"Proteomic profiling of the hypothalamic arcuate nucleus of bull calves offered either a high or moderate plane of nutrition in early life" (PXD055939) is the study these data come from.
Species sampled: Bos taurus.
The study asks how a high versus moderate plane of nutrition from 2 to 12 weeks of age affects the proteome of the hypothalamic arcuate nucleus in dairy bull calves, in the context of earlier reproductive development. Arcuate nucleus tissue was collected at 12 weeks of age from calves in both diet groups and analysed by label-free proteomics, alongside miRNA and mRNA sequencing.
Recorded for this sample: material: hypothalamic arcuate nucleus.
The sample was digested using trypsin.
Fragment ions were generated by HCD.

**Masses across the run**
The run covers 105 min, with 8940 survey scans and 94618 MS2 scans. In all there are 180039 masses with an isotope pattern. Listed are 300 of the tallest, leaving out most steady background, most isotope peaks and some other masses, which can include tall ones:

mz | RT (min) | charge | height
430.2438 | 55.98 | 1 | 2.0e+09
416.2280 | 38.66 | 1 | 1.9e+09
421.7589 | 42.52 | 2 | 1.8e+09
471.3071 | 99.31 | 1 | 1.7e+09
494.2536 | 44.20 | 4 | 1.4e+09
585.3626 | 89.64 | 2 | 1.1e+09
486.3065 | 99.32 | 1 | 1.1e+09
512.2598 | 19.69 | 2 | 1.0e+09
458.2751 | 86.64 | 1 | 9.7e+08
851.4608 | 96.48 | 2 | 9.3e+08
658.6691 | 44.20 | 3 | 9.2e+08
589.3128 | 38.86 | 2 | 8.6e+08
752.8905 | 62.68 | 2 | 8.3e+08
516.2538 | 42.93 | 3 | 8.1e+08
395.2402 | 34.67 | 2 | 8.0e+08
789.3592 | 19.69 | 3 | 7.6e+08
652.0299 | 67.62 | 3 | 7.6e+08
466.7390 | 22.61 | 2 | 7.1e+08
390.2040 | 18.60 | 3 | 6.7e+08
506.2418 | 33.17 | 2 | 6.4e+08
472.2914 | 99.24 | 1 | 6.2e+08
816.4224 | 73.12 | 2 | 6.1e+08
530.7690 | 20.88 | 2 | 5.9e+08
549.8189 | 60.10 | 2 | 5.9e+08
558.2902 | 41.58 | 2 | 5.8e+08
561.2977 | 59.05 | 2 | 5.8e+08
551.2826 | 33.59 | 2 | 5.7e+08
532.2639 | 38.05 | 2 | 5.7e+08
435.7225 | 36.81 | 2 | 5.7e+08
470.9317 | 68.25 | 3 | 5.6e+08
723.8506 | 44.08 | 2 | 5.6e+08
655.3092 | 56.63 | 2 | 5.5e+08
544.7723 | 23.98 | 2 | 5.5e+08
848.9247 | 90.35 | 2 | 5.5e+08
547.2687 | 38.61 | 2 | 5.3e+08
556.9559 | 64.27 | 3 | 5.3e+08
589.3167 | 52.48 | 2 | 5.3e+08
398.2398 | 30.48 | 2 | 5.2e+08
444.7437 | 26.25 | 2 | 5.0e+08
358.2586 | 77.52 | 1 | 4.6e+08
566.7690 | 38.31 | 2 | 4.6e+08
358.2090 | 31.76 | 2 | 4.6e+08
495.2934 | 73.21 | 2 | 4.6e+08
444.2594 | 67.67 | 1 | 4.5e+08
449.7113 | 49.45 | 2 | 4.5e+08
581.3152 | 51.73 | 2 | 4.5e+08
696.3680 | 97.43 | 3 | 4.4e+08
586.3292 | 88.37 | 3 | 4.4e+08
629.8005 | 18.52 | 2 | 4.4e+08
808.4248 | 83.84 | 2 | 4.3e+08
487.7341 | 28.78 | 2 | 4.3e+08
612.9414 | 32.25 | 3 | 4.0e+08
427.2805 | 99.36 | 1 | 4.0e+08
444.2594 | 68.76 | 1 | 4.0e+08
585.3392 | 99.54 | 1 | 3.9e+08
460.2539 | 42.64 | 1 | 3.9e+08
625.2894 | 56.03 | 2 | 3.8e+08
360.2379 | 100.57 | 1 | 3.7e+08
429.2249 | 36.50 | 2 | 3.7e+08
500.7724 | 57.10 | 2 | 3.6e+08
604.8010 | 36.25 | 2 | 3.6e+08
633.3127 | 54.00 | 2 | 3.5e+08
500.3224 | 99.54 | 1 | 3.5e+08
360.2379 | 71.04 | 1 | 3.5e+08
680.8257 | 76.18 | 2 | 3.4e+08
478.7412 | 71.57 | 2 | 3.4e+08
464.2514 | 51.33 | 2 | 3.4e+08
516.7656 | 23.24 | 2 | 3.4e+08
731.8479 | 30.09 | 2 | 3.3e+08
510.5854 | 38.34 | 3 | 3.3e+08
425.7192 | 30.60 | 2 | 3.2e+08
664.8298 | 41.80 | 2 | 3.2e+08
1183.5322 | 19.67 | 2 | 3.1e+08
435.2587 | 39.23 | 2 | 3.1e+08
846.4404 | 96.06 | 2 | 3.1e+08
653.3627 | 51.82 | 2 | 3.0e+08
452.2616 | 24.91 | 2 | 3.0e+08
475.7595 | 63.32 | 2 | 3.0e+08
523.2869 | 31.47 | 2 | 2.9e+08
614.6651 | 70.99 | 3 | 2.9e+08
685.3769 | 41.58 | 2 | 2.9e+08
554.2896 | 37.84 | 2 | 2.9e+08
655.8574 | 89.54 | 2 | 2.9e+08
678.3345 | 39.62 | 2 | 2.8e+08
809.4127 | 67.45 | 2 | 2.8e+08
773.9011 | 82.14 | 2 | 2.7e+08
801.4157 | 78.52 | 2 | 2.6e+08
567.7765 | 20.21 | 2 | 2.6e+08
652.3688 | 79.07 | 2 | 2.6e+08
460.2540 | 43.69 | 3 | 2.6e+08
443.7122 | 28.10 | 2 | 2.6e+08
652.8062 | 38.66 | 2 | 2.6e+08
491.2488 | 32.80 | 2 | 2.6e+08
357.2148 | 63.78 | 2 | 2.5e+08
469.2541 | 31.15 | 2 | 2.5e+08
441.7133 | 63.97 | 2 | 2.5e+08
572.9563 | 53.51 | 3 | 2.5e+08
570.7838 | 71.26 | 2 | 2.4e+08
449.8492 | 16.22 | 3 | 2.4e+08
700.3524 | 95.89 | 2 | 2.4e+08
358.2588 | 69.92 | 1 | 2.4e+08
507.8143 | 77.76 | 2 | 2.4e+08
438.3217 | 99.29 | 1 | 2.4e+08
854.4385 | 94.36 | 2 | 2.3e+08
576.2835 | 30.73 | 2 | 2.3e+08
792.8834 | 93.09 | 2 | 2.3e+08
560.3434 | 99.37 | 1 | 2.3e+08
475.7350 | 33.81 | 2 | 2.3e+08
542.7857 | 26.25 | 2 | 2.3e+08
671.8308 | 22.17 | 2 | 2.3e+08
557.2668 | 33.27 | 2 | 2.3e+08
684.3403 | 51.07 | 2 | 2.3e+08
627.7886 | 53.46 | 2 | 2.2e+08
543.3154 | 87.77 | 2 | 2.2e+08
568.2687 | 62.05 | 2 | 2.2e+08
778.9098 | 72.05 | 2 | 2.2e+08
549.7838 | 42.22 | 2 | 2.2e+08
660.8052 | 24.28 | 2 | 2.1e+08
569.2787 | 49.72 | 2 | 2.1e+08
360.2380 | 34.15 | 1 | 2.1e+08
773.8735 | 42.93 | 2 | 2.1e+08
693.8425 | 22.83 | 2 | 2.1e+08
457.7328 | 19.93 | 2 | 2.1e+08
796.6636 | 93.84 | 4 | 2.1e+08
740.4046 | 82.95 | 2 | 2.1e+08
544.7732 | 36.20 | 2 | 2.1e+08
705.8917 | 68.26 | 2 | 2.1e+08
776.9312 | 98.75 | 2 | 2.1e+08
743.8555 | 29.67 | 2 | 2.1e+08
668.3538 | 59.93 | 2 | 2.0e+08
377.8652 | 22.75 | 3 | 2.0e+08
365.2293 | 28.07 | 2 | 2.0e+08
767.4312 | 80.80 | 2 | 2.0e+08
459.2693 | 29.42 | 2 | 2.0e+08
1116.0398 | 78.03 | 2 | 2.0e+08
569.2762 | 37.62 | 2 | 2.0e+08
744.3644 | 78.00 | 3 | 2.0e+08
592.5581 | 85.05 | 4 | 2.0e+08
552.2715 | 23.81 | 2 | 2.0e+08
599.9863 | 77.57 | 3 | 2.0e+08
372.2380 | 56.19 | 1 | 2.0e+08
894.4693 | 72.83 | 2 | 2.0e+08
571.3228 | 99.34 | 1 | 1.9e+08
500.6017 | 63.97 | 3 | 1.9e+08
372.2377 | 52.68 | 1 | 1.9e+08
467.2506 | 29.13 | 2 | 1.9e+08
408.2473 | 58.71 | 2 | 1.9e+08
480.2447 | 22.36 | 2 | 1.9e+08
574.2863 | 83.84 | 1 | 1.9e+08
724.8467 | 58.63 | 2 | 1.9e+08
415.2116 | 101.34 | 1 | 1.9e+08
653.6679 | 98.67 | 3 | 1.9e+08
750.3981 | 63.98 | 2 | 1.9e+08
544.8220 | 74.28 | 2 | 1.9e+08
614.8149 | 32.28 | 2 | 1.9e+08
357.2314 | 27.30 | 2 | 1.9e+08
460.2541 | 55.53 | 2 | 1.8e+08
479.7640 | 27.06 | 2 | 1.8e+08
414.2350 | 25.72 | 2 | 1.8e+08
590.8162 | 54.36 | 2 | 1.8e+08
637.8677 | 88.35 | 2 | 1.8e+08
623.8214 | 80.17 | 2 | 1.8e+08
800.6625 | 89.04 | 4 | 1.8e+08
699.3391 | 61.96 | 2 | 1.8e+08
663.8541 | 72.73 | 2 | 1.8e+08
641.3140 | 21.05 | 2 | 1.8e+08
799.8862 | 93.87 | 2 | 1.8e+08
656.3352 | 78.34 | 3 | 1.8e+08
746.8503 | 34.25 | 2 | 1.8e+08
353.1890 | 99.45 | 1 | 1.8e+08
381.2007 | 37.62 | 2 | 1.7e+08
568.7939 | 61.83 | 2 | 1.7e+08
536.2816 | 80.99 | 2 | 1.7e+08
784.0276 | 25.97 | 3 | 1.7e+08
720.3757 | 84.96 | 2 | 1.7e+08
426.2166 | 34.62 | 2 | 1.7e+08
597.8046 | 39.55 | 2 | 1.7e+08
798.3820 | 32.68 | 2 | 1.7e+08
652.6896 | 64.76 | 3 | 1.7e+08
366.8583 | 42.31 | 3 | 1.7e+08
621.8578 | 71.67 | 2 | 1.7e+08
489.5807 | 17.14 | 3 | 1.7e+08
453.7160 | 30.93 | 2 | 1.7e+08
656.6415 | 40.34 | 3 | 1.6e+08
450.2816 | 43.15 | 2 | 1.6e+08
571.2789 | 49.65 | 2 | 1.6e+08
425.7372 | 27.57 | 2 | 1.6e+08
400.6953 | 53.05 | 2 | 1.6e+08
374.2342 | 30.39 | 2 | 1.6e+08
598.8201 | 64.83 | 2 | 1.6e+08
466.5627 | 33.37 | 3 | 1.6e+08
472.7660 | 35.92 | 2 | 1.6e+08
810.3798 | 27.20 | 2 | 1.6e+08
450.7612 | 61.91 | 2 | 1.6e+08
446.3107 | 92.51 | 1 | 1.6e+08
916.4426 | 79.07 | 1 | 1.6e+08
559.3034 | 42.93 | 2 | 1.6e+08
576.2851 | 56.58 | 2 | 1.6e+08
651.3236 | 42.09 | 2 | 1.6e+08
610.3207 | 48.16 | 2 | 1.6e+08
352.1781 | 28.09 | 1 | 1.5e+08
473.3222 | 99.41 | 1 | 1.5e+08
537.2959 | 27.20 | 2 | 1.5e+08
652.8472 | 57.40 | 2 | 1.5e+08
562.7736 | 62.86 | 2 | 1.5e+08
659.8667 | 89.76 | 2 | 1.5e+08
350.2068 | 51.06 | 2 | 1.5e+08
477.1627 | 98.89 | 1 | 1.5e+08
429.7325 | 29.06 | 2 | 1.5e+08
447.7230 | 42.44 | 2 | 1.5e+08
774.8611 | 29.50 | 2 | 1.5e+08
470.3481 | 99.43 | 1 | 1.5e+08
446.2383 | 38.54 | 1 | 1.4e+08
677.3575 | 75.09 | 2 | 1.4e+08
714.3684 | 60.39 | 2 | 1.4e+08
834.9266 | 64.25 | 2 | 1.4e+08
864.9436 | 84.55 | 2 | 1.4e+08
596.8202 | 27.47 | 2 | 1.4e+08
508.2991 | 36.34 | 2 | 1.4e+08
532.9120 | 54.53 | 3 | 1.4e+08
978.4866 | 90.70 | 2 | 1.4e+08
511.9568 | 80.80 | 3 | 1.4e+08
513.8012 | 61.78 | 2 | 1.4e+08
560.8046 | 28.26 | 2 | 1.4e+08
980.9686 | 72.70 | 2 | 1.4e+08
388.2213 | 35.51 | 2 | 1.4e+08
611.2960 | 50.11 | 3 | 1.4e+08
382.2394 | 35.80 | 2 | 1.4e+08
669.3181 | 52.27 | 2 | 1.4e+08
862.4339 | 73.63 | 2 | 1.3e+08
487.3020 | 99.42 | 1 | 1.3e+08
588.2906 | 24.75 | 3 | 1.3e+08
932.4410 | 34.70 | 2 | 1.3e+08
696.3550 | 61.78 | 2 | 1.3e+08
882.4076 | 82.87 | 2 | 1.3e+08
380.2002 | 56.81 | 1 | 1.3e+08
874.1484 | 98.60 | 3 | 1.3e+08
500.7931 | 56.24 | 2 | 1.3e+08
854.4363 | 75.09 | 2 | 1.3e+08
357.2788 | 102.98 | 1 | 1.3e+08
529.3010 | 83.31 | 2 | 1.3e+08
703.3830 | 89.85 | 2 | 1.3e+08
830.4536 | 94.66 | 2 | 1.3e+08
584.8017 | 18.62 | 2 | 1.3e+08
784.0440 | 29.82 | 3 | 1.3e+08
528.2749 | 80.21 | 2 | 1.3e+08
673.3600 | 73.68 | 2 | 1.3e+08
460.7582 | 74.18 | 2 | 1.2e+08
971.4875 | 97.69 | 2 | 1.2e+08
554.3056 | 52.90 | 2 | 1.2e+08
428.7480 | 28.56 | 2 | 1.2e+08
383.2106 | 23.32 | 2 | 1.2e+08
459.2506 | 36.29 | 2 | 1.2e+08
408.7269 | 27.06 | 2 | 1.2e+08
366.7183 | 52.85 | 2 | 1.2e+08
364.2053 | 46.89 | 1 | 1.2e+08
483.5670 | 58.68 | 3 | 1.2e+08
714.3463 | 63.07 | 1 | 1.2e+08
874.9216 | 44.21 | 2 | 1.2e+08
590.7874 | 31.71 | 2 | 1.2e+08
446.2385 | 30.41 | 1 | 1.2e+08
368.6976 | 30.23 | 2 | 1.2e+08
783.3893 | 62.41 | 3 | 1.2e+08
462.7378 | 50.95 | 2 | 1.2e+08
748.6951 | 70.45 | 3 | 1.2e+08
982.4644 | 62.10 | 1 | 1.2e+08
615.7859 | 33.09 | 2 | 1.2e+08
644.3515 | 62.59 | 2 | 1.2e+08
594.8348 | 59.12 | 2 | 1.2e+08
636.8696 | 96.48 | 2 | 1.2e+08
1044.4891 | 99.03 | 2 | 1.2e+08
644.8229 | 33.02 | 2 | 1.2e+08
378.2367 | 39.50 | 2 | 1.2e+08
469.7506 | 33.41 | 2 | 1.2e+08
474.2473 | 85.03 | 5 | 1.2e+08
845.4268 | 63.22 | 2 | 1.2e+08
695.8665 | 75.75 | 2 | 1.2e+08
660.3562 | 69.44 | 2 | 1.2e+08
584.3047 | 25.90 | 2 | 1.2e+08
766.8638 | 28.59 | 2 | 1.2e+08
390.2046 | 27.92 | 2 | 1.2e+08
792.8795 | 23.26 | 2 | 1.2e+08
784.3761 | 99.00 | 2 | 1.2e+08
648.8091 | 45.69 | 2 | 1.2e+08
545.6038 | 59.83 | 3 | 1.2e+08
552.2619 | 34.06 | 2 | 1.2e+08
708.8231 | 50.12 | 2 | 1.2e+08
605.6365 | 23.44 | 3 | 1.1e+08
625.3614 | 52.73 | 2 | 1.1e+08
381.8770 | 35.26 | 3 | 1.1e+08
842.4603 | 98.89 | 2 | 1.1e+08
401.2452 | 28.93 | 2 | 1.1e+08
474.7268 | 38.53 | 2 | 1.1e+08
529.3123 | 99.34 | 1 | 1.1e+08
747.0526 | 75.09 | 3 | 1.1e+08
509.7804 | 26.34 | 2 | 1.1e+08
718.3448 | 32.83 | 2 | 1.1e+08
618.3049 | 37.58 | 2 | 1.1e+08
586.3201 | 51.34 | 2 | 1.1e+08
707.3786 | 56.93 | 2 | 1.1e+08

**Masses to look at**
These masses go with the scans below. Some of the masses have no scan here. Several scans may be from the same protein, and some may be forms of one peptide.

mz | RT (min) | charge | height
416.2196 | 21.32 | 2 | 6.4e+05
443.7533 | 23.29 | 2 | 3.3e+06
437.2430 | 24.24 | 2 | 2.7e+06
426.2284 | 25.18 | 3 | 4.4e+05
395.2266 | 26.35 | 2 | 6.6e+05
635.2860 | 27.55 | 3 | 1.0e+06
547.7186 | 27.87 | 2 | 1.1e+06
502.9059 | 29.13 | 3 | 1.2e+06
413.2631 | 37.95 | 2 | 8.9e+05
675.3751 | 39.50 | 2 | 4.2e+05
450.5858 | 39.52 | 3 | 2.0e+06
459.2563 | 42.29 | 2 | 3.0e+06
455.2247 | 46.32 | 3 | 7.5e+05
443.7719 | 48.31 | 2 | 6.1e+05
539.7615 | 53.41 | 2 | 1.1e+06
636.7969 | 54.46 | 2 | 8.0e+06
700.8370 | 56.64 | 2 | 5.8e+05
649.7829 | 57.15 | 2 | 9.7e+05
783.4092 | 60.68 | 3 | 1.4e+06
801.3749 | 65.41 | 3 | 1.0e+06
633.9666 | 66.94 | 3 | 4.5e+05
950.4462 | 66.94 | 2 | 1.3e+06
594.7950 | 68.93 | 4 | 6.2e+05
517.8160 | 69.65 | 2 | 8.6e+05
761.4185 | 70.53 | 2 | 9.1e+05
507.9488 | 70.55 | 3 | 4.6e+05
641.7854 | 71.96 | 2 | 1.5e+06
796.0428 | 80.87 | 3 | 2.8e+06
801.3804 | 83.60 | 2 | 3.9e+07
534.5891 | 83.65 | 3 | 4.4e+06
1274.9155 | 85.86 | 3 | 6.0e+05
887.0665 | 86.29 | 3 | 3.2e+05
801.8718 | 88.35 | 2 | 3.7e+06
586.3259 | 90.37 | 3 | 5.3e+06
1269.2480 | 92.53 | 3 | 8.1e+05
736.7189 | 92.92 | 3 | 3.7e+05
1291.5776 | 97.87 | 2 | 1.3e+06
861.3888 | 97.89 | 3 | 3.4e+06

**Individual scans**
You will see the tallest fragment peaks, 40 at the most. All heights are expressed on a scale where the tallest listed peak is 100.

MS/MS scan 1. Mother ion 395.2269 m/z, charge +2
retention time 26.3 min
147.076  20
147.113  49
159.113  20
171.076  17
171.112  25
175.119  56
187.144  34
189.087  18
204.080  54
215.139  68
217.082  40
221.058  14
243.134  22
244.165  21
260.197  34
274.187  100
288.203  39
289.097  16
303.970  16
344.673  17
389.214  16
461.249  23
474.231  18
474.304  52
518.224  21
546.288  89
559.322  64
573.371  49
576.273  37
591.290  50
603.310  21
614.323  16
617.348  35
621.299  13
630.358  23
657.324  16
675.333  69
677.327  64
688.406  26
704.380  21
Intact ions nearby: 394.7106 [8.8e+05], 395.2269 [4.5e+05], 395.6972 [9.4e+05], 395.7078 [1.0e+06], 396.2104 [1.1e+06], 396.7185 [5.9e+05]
Best match: TDVTVVR
P(correct): 99%
Ions assigned: 175.119 = y1; 274.187 = y2; 474.304 = y4; 573.371 = y5; 217.082 = b2; 189.087 = a2
Probably co-isolated: C(+57.02)AGIDVR, charge 2, m/z 395.70; its peaks: 289.097 = b3; 389.214 = y3; 559.322 = y5; 630.358 = y6

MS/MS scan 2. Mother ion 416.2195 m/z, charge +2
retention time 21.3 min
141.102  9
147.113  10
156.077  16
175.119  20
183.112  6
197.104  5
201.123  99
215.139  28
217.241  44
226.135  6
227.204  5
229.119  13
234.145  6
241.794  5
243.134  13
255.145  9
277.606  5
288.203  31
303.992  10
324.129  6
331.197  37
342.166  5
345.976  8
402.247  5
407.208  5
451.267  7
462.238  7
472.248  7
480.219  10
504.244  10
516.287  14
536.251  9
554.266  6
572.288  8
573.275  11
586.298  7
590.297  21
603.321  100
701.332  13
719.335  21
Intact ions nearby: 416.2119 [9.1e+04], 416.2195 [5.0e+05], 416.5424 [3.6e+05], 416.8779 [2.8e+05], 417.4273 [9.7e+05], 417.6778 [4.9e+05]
Best match: DLSNQVR
P(correct): 95%
Ions assigned: 175.119 = y1; 402.247 = y3; 516.287 = y4; 603.321 = y5; 229.119 = b2; 586.298 = y5-NH3; 201.123 = a2

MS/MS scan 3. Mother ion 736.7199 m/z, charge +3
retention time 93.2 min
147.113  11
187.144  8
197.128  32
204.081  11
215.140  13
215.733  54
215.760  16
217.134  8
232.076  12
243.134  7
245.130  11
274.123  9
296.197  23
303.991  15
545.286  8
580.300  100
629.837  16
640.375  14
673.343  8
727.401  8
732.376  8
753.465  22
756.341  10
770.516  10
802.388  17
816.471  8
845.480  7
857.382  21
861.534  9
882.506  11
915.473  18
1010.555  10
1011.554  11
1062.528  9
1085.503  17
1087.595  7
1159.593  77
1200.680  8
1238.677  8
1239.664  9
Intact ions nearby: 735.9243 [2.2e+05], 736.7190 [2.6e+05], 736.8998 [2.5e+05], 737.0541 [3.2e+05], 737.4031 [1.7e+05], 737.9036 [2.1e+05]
Best match: RIQEIIEQLDITTSEYEK
P(correct): 99%
Ions assigned: 147.113 = y1; 756.341 = y6; 857.382 = y7; 1085.503 = y9; 640.375 = b5; 753.465 = b6; 882.506 = b7; 1010.555 = b8; 1238.677 = b10; 1011.554 = b8 13C

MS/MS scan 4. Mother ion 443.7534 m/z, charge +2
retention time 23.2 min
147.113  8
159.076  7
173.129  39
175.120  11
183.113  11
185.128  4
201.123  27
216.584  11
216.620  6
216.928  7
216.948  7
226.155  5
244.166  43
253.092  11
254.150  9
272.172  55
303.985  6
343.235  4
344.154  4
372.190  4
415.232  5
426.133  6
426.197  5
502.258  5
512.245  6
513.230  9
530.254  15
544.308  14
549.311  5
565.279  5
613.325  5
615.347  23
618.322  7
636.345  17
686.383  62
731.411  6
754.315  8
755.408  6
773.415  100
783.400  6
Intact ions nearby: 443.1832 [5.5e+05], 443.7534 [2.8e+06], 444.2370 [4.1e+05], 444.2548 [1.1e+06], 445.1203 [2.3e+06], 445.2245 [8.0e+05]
Best match: ISAASNVPK
P(correct): 99%
Ions assigned: 147.113 = y1; 244.166 = y2; 343.235 = y3; 544.308 = y5; 615.347 = y6; 686.383 = y7; 773.415 = y8; 201.123 = b2; 226.155 = y2-H2O; 755.408 = y8-H2O; 183.113 = b2-H2O; 254.150 = b3-H2O; 173.129 = a2; 159.076 = int SA; 344.154 = int AASN; 372.190 = int ASNV

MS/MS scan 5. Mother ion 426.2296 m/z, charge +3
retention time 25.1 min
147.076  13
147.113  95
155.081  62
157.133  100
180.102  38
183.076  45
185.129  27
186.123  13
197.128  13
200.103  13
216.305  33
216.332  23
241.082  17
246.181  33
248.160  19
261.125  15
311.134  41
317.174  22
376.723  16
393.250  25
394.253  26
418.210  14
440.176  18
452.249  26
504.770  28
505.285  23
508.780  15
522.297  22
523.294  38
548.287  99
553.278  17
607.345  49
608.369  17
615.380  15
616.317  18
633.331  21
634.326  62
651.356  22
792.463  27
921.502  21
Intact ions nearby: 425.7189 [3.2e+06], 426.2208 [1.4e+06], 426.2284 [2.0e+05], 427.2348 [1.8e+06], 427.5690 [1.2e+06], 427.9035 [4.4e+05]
Best match: LM(+15.99)PSHSPPAPVK
P(correct): 90%
Ions assigned: 147.113 = y1; 246.181 = y2; 608.369 = y6; 508.780 = y10^2+; 261.125 = b2; 197.128 = b2-CH4SO

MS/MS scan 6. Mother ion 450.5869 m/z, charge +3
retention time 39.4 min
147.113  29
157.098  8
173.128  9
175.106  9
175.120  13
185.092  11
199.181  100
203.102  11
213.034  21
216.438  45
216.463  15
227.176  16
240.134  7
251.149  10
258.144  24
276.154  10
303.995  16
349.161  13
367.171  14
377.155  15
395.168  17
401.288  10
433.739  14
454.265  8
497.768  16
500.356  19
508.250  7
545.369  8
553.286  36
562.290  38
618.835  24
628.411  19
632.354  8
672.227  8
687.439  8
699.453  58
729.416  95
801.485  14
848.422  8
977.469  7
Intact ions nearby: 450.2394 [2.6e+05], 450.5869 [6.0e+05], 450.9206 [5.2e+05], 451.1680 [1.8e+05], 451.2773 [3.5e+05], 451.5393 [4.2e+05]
Best match: LIEGAHPGSLVEK
P(correct): 99%
Ions assigned: 147.113 = y1; 276.154 = y2; 632.354 = y6; 729.416 = y7; 433.739 = y8^2+; 497.768 = y10^2+; 562.290 = y11^2+; 618.835 = y12^2+; 227.176 = b2; 258.144 = y2-H2O; 553.286 = y11-H2O^2+; 199.181 = a2; 395.168 = int EGAH; 454.265 = int PGSLV
Probably co-isolated: TTAQVLIR, charge 2, m/z 451.28; its peaks: 175.120 = y1; 203.102 = b2; 401.288 = y3; 500.356 = y4; 628.411 = y5; 699.453 = y6

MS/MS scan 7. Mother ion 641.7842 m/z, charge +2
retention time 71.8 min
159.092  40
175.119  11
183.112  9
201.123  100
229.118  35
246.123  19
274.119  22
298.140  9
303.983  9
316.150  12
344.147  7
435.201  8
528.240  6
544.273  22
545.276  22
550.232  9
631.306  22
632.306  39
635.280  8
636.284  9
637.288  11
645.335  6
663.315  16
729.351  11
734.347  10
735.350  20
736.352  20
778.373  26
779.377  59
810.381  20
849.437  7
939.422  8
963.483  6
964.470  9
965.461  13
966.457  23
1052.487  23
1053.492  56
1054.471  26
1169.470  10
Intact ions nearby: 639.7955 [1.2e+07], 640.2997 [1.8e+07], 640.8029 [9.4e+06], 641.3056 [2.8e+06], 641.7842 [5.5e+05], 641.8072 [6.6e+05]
Best match: LDDEFLDMER
P(correct): 99%
Ions assigned: 175.119 = y1; 435.201 = y3; 550.232 = y4; 663.315 = y5; 810.381 = y6; 939.422 = y7; 1169.470 = y9; 229.118 = b2; 344.147 = b3; 201.123 = a2; 316.150 = a3

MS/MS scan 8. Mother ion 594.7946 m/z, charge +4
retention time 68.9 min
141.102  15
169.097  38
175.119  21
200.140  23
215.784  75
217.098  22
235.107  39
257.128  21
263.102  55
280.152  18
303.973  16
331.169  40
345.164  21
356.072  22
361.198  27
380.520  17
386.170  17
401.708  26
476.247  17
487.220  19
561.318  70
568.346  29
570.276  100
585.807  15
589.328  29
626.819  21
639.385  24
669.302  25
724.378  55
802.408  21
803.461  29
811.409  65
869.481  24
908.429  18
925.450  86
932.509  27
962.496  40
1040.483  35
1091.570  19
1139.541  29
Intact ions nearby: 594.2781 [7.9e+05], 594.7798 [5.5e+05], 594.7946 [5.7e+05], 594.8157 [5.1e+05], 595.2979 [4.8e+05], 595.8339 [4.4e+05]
Best match: AHSLMELSSPALPSGSPHLDSSR
P(correct): 60%
Ions assigned: 175.119 = y1; 811.409 = y7; 1139.541 = y11; 570.276 = y11^2+; 380.520 = y11^3+; 626.819 = y12^2+; 669.302 = b6; 331.169 = y3-H2O
Probably co-isolated: FDNSYSLWR, charge 2, m/z 594.28; its peaks: 263.102 = b2; 361.198 = y2; 561.318 = y4; 724.378 = y5; 925.450 = y7; 1040.483 = y8

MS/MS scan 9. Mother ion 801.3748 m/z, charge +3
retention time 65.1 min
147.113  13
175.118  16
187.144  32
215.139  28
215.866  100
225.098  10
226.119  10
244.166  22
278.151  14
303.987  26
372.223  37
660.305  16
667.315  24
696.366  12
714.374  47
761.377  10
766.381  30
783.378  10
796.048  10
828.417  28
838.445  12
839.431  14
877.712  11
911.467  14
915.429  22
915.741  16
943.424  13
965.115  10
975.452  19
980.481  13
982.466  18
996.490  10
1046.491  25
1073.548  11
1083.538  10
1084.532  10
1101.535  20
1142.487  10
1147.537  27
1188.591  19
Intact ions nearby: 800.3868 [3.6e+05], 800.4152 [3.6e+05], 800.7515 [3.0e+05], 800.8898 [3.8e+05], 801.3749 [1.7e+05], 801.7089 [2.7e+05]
Best match: SHNSQLVTDC(+57.02)ITAM(+15.99)NPDDVLR
P(correct): 99%
Ions assigned: 175.118 = y1; 714.374 = y6; 828.417 = y7; 975.452 = y8; 1046.491 = y9; 1147.537 = y10; 225.098 = b2; 667.315 = b6; 766.381 = b7; 1142.487 = b10; 696.366 = y6-H2O; 1083.538 = y10-CH4SO; 1084.532 = y10-CH4SO 13C

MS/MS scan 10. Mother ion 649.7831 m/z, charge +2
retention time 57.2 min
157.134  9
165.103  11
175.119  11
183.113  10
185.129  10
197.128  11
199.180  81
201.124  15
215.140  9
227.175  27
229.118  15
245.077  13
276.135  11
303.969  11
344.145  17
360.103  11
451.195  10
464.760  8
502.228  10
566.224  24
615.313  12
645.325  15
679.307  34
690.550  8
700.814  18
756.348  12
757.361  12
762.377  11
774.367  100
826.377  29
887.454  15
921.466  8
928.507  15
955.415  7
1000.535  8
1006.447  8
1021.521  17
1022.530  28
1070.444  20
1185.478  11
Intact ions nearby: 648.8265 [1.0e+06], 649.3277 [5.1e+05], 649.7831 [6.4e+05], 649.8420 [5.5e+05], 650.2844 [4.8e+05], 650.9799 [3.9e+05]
Relative to scan 7, this peptide measures about 16.00 Da heavier. The peaks in common include scan 7's b2, b3 and y1. Moved by the same mass: that scan's y3 to 451.195, y4 to 566.224, y5 to 679.307, y6 to 826.377, y7 to 955.415.
Best match: LDDEFLDM(+15.99)ER
P(correct): 99%
Ions assigned: 175.119 = y1; 451.195 = y3; 566.224 = y4; 679.307 = y5; 826.377 = y6; 955.415 = y7; 1070.444 = y8; 1185.478 = y9; 229.118 = b2; 344.145 = b3; 502.228 = y4-CH4SO; 615.313 = y5-CH4SO; 762.377 = y6-CH4SO; 1006.447 = y8-CH4SO; 201.124 = a2; 360.103 = int DDE

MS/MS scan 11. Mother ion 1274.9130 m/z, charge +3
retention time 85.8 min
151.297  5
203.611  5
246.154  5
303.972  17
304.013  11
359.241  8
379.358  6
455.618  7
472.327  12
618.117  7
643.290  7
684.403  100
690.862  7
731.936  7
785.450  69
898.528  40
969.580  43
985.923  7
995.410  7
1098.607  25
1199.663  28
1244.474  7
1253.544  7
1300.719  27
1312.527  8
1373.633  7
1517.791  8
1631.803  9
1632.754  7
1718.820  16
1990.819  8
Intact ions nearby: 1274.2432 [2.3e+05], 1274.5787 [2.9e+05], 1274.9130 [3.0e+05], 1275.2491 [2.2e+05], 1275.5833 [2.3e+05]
Best match: IDEPSTPYHSM(+15.99)VADDEDALSDSETTEALTPDILAR via the M+2 peak
P(correct): 75%
Close rivals: IDEPSTP(+15.99)YHSMVADDEDALSDSETTEALTPDILAR via the M+2 peak - 15%
Ions assigned, assuming the first: 246.154 = y2; 359.241 = y3; 472.327 = y4; 684.403 = y6; 785.450 = y7; 898.528 = y8; 969.580 = y9; 1098.607 = y10; 1199.663 = y11; 1300.719 = y12; 1631.803 = y15; 1718.820 = y16; 643.290 = b6; 995.410 = b18^2+

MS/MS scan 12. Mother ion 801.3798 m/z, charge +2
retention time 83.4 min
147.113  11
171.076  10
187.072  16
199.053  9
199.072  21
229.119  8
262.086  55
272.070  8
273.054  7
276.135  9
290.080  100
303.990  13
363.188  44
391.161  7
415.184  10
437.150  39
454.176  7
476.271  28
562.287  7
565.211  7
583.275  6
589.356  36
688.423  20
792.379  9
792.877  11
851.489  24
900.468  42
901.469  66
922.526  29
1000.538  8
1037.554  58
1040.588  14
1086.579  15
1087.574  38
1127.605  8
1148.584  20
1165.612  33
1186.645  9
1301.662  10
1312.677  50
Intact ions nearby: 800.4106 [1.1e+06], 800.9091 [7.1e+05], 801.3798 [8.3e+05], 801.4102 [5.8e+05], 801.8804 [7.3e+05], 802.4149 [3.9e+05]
Best match: C(+57.02)EFQDAYVLLSEK
P(correct): 99%
Ions assigned: 147.113 = y1; 363.188 = y3; 476.271 = y4; 589.356 = y5; 688.423 = y6; 851.489 = y7; 922.526 = y8; 1037.554 = y9; 1165.612 = y10; 1312.677 = y11; 290.080 = b2; 437.150 = b3; 565.211 = b4; 1148.584 = y10-NH3; 272.070 = b2-H2O; 262.086 = a2; 792.379 = precursor-H2O^2+; 187.072 = int DA; 276.135 = int FQ; 391.161 = int FQD; 792.877 = precursor-H2O^2+ 13C

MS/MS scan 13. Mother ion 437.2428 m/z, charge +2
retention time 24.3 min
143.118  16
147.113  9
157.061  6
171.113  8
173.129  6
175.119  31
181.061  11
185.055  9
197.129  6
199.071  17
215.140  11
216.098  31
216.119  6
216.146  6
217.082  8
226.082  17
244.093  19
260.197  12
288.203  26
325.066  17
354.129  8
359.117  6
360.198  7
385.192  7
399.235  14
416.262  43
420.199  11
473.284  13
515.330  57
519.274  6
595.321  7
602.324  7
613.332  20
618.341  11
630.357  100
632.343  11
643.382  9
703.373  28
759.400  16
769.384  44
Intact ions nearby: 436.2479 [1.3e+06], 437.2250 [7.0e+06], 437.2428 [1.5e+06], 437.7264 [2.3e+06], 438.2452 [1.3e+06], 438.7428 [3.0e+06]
Best match: AVTELGQR
P(correct): 95%
Close rivals: ASLEGQLR - 5%
Ions assigned, assuming the first: 175.119 = y1; 360.198 = y3; 473.284 = y4; 602.324 = y5; 703.373 = y6; 171.113 = b2; 143.118 = a2

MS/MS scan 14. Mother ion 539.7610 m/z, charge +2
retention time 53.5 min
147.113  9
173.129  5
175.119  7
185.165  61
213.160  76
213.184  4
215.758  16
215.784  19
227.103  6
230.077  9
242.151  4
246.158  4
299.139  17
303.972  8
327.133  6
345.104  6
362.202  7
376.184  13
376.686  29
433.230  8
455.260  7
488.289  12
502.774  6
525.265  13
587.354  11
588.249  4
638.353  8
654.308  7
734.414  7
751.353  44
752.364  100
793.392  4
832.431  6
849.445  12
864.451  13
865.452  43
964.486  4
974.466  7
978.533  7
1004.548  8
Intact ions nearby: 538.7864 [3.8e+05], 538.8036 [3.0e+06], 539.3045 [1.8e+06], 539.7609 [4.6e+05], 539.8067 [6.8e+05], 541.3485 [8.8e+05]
Best match: NDDFVEIAR
P(correct): 90%
Ions assigned: 175.119 = y1; 246.158 = y2; 488.289 = y4; 587.354 = y5; 734.414 = y6; 849.445 = y7; 964.486 = y8; 230.077 = b2; 345.104 = b3; 832.431 = y7-NH3

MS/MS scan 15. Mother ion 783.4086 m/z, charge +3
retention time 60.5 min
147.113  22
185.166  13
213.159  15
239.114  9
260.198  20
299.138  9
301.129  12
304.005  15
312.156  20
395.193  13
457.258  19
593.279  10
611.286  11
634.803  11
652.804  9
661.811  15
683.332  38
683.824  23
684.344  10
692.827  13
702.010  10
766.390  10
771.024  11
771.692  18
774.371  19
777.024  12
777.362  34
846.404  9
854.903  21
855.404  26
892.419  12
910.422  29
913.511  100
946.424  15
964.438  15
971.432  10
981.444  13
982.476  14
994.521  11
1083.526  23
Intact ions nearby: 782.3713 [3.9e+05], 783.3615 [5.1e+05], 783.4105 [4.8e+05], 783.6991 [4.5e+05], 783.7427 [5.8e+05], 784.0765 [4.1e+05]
Best match: TPGPPASQSSPVDTLPATQLQQK
P(correct): 60%
Ions assigned: 147.113 = y1; 913.511 = y8; 457.258 = y8^2+; 910.422 = b10; 892.419 = b10-H2O; 312.156 = int PVD

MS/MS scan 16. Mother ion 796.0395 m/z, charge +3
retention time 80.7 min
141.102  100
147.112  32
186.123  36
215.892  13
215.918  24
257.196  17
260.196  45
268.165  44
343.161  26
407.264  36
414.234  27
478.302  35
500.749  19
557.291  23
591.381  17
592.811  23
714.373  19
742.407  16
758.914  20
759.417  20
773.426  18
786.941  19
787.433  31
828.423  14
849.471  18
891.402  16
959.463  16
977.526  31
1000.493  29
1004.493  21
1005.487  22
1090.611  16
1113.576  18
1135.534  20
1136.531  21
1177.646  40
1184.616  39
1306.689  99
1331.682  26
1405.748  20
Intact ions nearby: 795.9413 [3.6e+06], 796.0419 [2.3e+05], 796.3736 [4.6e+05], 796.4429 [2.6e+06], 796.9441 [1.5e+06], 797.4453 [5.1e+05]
Against scan 9, the neutral mass is about 16.01 Da lighter. The peaks in common include scan 9's y6 and y7. Moved by the same mass: scan 9's y8 to 959.463.
Best match: SHNSQLVTDC(+57.02)ITAMNPDDVLR
P(correct): 60%
Ions assigned: 714.373 = y6; 828.423 = y7; 959.463 = y8
Probably co-isolated: LDNLMLDLDGTENK, charge 2, m/z 795.89; its peaks: 147.112 = y1; 343.161 = b3; 891.402 = y8; 1004.493 = y9; 1135.534 = y10

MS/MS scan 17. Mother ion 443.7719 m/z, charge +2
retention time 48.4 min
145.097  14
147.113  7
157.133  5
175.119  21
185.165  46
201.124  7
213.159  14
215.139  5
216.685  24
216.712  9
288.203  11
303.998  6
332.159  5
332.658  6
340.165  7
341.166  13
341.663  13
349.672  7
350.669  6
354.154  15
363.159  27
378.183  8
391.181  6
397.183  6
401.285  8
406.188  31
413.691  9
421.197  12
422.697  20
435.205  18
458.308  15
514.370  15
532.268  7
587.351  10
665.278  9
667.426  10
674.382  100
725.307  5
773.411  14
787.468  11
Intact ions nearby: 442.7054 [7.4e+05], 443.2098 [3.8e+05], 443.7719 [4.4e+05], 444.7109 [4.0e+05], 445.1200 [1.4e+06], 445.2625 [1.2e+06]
Best match: VLSELAVR
P(correct): 99%
Ions assigned: 175.119 = y1; 458.308 = y4; 587.351 = y5; 674.382 = y6; 787.468 = y7; 213.159 = b2; 185.165 = a2

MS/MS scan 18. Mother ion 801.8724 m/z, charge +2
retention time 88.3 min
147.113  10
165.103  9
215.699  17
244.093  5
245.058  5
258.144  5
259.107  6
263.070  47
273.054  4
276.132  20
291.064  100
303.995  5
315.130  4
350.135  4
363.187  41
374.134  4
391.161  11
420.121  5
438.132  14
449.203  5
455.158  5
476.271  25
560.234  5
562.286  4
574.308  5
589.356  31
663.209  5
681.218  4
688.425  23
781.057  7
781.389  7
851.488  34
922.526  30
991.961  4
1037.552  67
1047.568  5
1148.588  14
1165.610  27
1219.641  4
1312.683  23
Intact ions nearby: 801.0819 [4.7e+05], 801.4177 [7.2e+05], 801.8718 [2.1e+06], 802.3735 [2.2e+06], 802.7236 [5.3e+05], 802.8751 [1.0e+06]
Best match: not identified

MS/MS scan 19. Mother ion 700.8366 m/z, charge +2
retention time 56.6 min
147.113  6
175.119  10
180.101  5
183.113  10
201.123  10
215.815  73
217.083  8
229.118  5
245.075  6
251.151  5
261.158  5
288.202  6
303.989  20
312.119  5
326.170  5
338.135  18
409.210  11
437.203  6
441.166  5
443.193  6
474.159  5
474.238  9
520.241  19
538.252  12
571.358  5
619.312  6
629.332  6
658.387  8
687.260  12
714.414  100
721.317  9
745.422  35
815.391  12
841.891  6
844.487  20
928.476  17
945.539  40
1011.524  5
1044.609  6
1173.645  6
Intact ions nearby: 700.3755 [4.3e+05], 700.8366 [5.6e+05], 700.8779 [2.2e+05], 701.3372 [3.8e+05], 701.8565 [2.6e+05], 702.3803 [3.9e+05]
Best match: DENDNVPSIEIR
P(correct): 90%
Ions assigned: 175.119 = y1; 288.202 = y2; 714.414 = y6; 245.075 = b2; 687.260 = b6; 217.083 = a2

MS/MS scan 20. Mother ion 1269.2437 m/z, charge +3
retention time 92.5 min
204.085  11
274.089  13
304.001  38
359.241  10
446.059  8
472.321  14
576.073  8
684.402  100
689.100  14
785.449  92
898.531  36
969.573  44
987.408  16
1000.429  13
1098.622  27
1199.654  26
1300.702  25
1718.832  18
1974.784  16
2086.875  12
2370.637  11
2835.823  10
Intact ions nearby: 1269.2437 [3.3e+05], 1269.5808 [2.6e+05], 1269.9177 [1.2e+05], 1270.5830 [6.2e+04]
Best match: IDEPSTPYHSMVADDEDALSDSETTEALTPDILAR via the M+1 peak
P(correct): 90%
Ions assigned: 359.241 = y3; 472.321 = y4; 684.402 = y6; 785.449 = y7; 898.531 = y8; 969.573 = y9; 1098.622 = y10; 1199.654 = y11; 1300.702 = y12; 1718.832 = y16; 987.408 = b18^2+; 2086.875 = b19

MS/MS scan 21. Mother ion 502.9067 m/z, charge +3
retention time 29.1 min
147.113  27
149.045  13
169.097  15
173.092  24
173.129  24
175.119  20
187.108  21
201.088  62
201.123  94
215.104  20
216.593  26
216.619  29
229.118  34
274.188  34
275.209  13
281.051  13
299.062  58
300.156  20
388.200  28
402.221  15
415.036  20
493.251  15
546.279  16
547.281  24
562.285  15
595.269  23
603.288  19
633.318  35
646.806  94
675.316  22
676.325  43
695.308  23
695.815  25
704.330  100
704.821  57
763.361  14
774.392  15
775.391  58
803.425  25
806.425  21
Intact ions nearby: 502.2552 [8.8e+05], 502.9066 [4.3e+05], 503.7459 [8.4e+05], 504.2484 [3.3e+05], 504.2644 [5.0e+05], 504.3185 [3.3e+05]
Best match: VDSSDEDRISEVR
P(correct): 90%
Ions assigned: 175.119 = y1; 274.188 = y2; 603.288 = y10^2+; 646.806 = y11^2+; 704.330 = y12^2+; 215.104 = b2; 493.251 = y8-H2O^2+; 695.308 = y12-H2O^2+; 695.815 = y12-NH3^2+; 187.108 = a2

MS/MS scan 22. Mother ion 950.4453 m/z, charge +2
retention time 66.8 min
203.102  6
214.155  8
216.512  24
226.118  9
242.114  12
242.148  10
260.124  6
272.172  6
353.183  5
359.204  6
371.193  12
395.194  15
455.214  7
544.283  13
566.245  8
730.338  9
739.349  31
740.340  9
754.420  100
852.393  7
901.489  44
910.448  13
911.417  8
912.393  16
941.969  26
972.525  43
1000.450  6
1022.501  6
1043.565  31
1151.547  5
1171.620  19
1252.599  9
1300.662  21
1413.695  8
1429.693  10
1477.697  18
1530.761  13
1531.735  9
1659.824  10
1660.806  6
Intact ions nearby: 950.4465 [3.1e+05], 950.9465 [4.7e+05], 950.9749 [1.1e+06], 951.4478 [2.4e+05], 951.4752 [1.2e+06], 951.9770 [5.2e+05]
Best match: TTGYPQTEGLLGDC(+57.02)M(+15.99)LK
P(correct): 90%
Ions assigned: 852.393 = y7; 1022.501 = y9; 1151.547 = y10; 1252.599 = y11; 1477.697 = y13; 739.349 = y13^2+; 203.102 = b2; 260.124 = b3; 1413.695 = y13-CH4SO; 242.114 = b3-H2O
Probably co-isolated: QLETEEQAAFPLGGASPR, charge 2, m/z 950.98; its peaks: 242.148 = b2; 272.172 = y2; 359.204 = y3; 371.193 = b3; 544.283 = y6; 754.420 = y8; 901.489 = y9; 972.525 = y10; 1000.450 = b9; 1043.565 = y11; 1171.620 = y12; 1300.662 = y13; 1530.761 = y15

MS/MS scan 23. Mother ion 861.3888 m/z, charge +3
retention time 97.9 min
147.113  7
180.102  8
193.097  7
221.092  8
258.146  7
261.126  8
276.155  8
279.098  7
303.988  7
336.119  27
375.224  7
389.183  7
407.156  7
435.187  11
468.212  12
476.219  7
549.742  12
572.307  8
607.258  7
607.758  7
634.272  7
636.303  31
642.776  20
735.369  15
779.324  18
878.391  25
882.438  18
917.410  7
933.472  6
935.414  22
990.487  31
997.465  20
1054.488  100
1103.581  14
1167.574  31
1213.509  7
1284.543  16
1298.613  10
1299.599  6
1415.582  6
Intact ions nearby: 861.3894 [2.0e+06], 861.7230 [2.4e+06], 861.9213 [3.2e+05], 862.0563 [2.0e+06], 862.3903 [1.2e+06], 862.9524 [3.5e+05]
Best match: IM(+15.99)QSSSEVGYDAMLGDFVNM(+15.99)VEK
P(correct): 99%
Ions assigned: 147.113 = y1; 276.155 = y2; 375.224 = y3; 636.303 = y5; 735.369 = y6; 882.438 = y7; 997.465 = y8; 1054.488 = y9; 1167.574 = y10; 1298.613 = y11; 261.126 = b2; 389.183 = b3; 476.219 = b4; 779.324 = b7; 878.391 = b8; 935.414 = b9; 1213.509 = b11; 1284.543 = b12; 1415.582 = b13; 258.146 = y2-H2O; 572.307 = y5-CH4SO; 933.472 = y8-CH4SO; 990.487 = y9-CH4SO; 1103.581 = y10-CH4SO; 917.410 = b9-H2O; 193.097 = int GY-CO; 221.092 = int GY; 279.098 = int YD; 336.119 = int GYD; 407.156 = int GYDA; 435.187 = int VGYD

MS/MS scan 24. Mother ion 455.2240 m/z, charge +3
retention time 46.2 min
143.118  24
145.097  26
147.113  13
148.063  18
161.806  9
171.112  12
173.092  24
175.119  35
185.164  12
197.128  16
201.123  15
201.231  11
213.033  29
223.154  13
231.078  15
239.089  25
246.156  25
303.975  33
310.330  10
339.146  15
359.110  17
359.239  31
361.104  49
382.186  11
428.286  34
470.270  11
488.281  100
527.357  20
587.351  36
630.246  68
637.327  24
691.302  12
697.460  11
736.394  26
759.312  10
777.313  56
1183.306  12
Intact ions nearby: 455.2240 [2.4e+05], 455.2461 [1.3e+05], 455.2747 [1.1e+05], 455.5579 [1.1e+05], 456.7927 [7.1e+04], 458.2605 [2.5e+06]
Compared with scan 14, the neutral mass is about 285.14 Da heavier. Shared peaks include that scan's y1, y2, y4 and y5. Shifted by that mass: scan 14's b3 to 630.246 (b5 here).
Best match: ERNDDFVEIAR
P(correct): 99%
Ions assigned: 175.119 = y1; 246.156 = y2; 359.239 = y3; 488.281 = y4; 587.351 = y5; 630.246 = b5; 777.313 = b6; 470.270 = y4-H2O; 382.186 = b3-H2O

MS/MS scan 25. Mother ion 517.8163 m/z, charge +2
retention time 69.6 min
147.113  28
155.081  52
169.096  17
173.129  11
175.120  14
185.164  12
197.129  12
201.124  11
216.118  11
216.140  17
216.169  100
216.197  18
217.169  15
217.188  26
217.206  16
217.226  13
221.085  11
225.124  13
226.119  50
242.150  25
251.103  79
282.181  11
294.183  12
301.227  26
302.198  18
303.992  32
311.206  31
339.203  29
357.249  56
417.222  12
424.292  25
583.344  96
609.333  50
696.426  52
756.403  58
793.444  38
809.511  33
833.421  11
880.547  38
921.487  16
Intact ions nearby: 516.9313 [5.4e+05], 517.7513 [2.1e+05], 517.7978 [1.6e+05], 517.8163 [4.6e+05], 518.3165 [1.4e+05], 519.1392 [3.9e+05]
Best match: GPALLPEPLK
P(correct): 99%
Ions assigned: 147.113 = y1; 357.249 = y3; 583.344 = y5; 696.426 = y6; 809.511 = y7; 880.547 = y8; 155.081 = b2; 226.119 = b3; 339.203 = b4; 311.206 = a4; 282.181 = int PAL

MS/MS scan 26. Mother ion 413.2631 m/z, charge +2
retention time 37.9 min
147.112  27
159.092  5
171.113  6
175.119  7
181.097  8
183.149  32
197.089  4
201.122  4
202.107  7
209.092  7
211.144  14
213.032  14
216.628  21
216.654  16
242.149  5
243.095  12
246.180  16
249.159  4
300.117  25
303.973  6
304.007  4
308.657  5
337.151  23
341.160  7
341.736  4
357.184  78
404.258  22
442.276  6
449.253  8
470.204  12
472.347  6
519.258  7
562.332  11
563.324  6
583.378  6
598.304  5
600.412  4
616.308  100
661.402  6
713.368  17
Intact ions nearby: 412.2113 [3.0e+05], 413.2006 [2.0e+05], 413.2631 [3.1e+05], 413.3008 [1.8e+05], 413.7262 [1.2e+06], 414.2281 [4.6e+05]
Best match: QPQLIVK
P(correct): 95%
Ions assigned: 147.112 = y1; 246.180 = y2; 472.347 = y4; 600.412 = y5; 583.378 = y5-NH3; 209.092 = b2-NH3; 337.151 = b3-NH3; 449.253 = b4-H2O; 562.332 = b5-H2O; 563.324 = b5-NH3; 661.402 = b6-H2O; 404.258 = precursor-H2O^2+

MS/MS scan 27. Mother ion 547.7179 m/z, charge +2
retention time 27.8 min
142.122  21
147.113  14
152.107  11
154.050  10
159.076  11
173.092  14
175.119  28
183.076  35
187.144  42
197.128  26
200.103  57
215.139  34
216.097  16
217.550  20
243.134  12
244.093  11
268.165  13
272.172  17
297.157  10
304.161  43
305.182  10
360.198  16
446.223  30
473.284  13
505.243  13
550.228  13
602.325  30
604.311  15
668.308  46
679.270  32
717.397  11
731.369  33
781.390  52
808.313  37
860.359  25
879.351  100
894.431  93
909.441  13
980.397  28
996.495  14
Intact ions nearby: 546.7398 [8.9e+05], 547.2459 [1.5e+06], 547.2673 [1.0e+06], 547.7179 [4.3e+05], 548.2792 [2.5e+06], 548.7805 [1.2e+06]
Best match: SM(+15.99)C(+57.02)ENFYK
P(correct): 90%
Ions assigned: 147.113 = y1; 860.359 = y6
Probably co-isolated: AQYEEIANR, charge 2, m/z 547.27; its peaks: 175.119 = y1; 200.103 = b2; 360.198 = y3; 473.284 = y4; 602.325 = y5; 731.369 = y6; 894.431 = y7

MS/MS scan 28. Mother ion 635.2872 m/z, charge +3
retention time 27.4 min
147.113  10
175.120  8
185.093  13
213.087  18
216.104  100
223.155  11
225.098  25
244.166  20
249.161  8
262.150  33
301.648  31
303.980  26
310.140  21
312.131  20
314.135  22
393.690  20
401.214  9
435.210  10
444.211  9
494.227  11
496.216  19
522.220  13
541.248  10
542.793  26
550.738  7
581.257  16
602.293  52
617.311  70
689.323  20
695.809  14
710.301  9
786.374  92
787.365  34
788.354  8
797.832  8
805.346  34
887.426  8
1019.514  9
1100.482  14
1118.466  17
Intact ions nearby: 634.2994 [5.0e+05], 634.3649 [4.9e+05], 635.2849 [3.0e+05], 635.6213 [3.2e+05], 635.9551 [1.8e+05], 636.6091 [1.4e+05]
Best match: SHSPSPPDPDTPSPAGDSR
P(correct): 99%
Ions assigned: 175.120 = y1; 262.150 = y2; 602.293 = y6; 301.648 = y6^2+; 689.323 = y7; 786.374 = y8; 393.690 = y8^2+; 887.426 = y9; 444.211 = y9^2+; 225.098 = b2; 312.131 = b3; 496.216 = b5; 805.346 = b8; 1118.466 = b11; 435.210 = y9-H2O^2+; 541.248 = y11-H2O^2+; 695.809 = y14-H2O^2+; 788.354 = y16-NH3^2+; 550.738 = b11-H2O^2+; 185.093 = int SP; 213.087 = int PD; 310.140 = int PPD; 314.135 = int PDT; 494.227 = int PSPPD; 522.220 = int PPDPD

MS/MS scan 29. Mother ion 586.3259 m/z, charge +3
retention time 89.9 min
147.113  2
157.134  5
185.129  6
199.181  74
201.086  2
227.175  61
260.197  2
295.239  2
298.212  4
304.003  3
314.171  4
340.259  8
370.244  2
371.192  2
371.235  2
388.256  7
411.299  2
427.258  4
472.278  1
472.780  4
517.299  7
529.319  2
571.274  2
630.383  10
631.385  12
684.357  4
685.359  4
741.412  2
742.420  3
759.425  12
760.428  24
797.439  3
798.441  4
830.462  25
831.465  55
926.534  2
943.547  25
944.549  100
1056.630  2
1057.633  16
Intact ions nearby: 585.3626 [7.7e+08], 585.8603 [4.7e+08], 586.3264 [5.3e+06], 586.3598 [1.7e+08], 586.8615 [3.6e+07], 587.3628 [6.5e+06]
Best match: QNAEKQLLVAKEGAEK via the M+1 peak
P(correct): 50%
Ions assigned: 147.113 = y1; 831.465 = y8; 944.549 = y9; 472.780 = y9^2+; 1057.633 = y10; 529.319 = y10^2+; 926.534 = y9-H2O

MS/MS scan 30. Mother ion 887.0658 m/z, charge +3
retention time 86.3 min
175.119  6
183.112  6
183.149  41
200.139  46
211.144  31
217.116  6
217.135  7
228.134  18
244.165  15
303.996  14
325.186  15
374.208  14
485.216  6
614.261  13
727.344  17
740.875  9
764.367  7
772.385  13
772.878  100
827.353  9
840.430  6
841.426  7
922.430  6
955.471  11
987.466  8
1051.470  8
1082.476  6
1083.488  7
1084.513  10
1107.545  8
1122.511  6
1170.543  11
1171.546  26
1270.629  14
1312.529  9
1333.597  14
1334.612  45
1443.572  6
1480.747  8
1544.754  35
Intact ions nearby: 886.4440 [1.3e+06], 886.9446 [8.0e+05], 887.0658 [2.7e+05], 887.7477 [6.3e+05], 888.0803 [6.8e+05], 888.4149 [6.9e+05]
Best match: SQHFFATSVPLMDDGEDNTLYDR via the M+1 peak
P(correct): 60%
Ions assigned: 175.119 = y1; 1082.476 = y9; 1312.529 = y11; 1443.572 = y12; 827.353 = y14^2+; 987.466 = b9-H2O; 1084.513 = b10-H2O; 1083.488 = y9 13C

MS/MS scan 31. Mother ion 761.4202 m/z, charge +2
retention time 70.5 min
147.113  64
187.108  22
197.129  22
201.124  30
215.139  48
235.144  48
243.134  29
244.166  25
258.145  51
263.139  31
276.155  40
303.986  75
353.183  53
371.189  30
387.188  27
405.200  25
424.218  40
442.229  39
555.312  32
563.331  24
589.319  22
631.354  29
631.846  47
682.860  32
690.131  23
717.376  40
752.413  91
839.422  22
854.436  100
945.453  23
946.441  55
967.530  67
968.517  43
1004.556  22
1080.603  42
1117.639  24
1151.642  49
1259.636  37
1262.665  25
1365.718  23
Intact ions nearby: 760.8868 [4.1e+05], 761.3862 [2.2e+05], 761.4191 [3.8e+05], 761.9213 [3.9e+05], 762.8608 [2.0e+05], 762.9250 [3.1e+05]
Best match: ELQALLHQAIEEK
P(correct): 99%
Ions assigned: 147.113 = y1; 276.155 = y2; 405.200 = y3; 589.319 = y5; 717.376 = y6; 854.436 = y7; 967.530 = y8; 1080.603 = y9; 1151.642 = y10; 243.134 = b2; 371.189 = b3; 442.229 = b4; 555.312 = b5; 1004.556 = b9; 1117.639 = b10; 258.145 = y2-H2O; 387.188 = y3-H2O; 1262.665 = y11-NH3; 631.354 = y11-H2O^2+; 631.846 = y11-NH3^2+; 353.183 = b3-H2O; 424.218 = b4-H2O; 215.139 = a2; 752.413 = precursor-H2O^2+

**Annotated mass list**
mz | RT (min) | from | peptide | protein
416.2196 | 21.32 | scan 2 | DLSNQVR | MAP3K5
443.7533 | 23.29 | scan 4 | ISAASNVPK | SH3GL3
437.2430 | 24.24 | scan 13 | AVTELGQR | a variant or close relative of DR-beta chain (Q30263)
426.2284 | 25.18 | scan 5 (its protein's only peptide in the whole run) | LM(+15.99)PSHSPPAPVK | C23H6orf136 (rests on one peptide)
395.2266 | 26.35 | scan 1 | TDVTVVR | MAP3K5
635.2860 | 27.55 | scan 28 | SHSPSPPDPDTPSPAGDSR | STIM1
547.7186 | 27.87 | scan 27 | SM(+15.99)C(+57.02)ENFYK | SYNJ1
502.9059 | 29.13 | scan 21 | VDSSDEDRISEVR | SYNJ1
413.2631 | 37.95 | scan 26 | QPQLIVK | PCDH7
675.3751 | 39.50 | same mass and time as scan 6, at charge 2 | LIEGAHPGSLVEK | STIM1
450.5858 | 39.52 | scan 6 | LIEGAHPGSLVEK | STIM1
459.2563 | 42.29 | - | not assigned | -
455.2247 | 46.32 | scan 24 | ERNDDFVEIAR | a variant or close relative of SYNJ1
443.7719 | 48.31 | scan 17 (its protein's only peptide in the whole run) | VLSELAVR | CXHXorf38 (rests on one peptide)
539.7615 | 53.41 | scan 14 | NDDFVEIAR | a variant or close relative of SYNJ1
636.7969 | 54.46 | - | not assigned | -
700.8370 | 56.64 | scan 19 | DENDNVPSIEIR | PCDH7
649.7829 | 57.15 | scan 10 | LDDEFLDM(+15.99)ER | SH3GL3
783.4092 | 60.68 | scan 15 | TPGPPASQSSPVDTLPATQLQQK (uncertain) | SYNJ1, if the peptide is right
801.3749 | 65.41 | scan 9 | SHNSQLVTDC(+57.02)ITAM(+15.99)NPDDVLR | BPNT1
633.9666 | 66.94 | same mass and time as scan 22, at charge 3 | TTGYPQTEGLLGDC(+57.02)M(+15.99)LK | SH3GL3
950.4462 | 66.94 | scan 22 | TTGYPQTEGLLGDC(+57.02)M(+15.99)LK | SH3GL3
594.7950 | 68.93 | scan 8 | AHSLMELSSPALPSGSPHLDSSR (uncertain) | STIM1, if the peptide is right
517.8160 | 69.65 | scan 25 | GPALLPEPLK | SYNJ1
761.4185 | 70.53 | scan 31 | ELQALLHQAIEEK | MAP3K5
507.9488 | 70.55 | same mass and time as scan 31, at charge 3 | ELQALLHQAIEEK | MAP3K5
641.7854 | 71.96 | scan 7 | LDDEFLDMER | SH3GL3
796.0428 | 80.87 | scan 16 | SHNSQLVTDC(+57.02)ITAMNPDDVLR (uncertain) | BPNT1, if the peptide is right
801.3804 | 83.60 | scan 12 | C(+57.02)EFQDAYVLLSEK | HSPD1
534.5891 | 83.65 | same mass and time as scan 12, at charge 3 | C(+57.02)EFQDAYVLLSEK | HSPD1
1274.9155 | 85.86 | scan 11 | IDEPSTPYHSM(+15.99)VADDEDALSDSETTEALTPDILAR via the M+2 peak (site uncertain) | PPP1R2
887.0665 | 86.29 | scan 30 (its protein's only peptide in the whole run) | SQHFFATSVPLMDDGEDNTLYDR via the M+1 peak (uncertain) | STX16, if the peptide is right (rests on one peptide)
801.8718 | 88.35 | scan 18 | not assigned | -
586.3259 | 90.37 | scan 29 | QNAEKQLLVAKEGAEK via the M+1 peak (uncertain) | STIM1, if the peptide is right
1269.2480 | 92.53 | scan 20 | IDEPSTPYHSMVADDEDALSDSETTEALTPDILAR via the M+1 peak | PPP1R2
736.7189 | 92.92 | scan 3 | RIQEIIEQLDITTSEYEK | HSPD1
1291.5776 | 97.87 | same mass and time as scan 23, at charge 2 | IM(+15.99)QSSSEVGYDAMLGDFVNM(+15.99)VEK | HSPD1
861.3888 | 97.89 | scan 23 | IM(+15.99)QSSSEVGYDAMLGDFVNM(+15.99)VEK | HSPD1

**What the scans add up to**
- Scans 1, 2 and 31: 3 peptides of mitogen-activated protein kinase kinase kinase (MAP3K5, A0AAA9RXG7). These scans cover residues 652-658, 799-805 and 1365-1377 of its 1474 residues.
- Scans 3, 12 and 23: 3 peptides of 60 kDa heat shock protein, mitochondrial (HSPD1, P31081). These scans cover residues 237-249, 370-387 and 494-516 of its 573 residues.
- Scans 4, 7, 10 and 22: 3 peptides of SH3 domain containing GRB2 like 3, endophilin A3 (SH3GL3, A0AAA9T4I0). These scans cover residues 29-38, 83-99 and 244-252 of its 347 residues.
- Scans 6 and 28: 2 peptides of Stromal interaction molecule 1 (STIM1, Q58CP9). These scans cover residues 557-569 and 614-632 of its 683 residues. Scans 8 and 29 may belong here too.
- Scans 14, 21, 24, 25 and 27: 5 peptides of Synaptojanin-1 (SYNJ1, O18964) or of its close relatives. Scan 15 may belong here too.
- Scans 19 and 26: 2 peptides of Protocadherin 7 (PCDH7, A0AAA9SRL1). These scans cover residues 259-265 and 409-420 of its 1277 residues.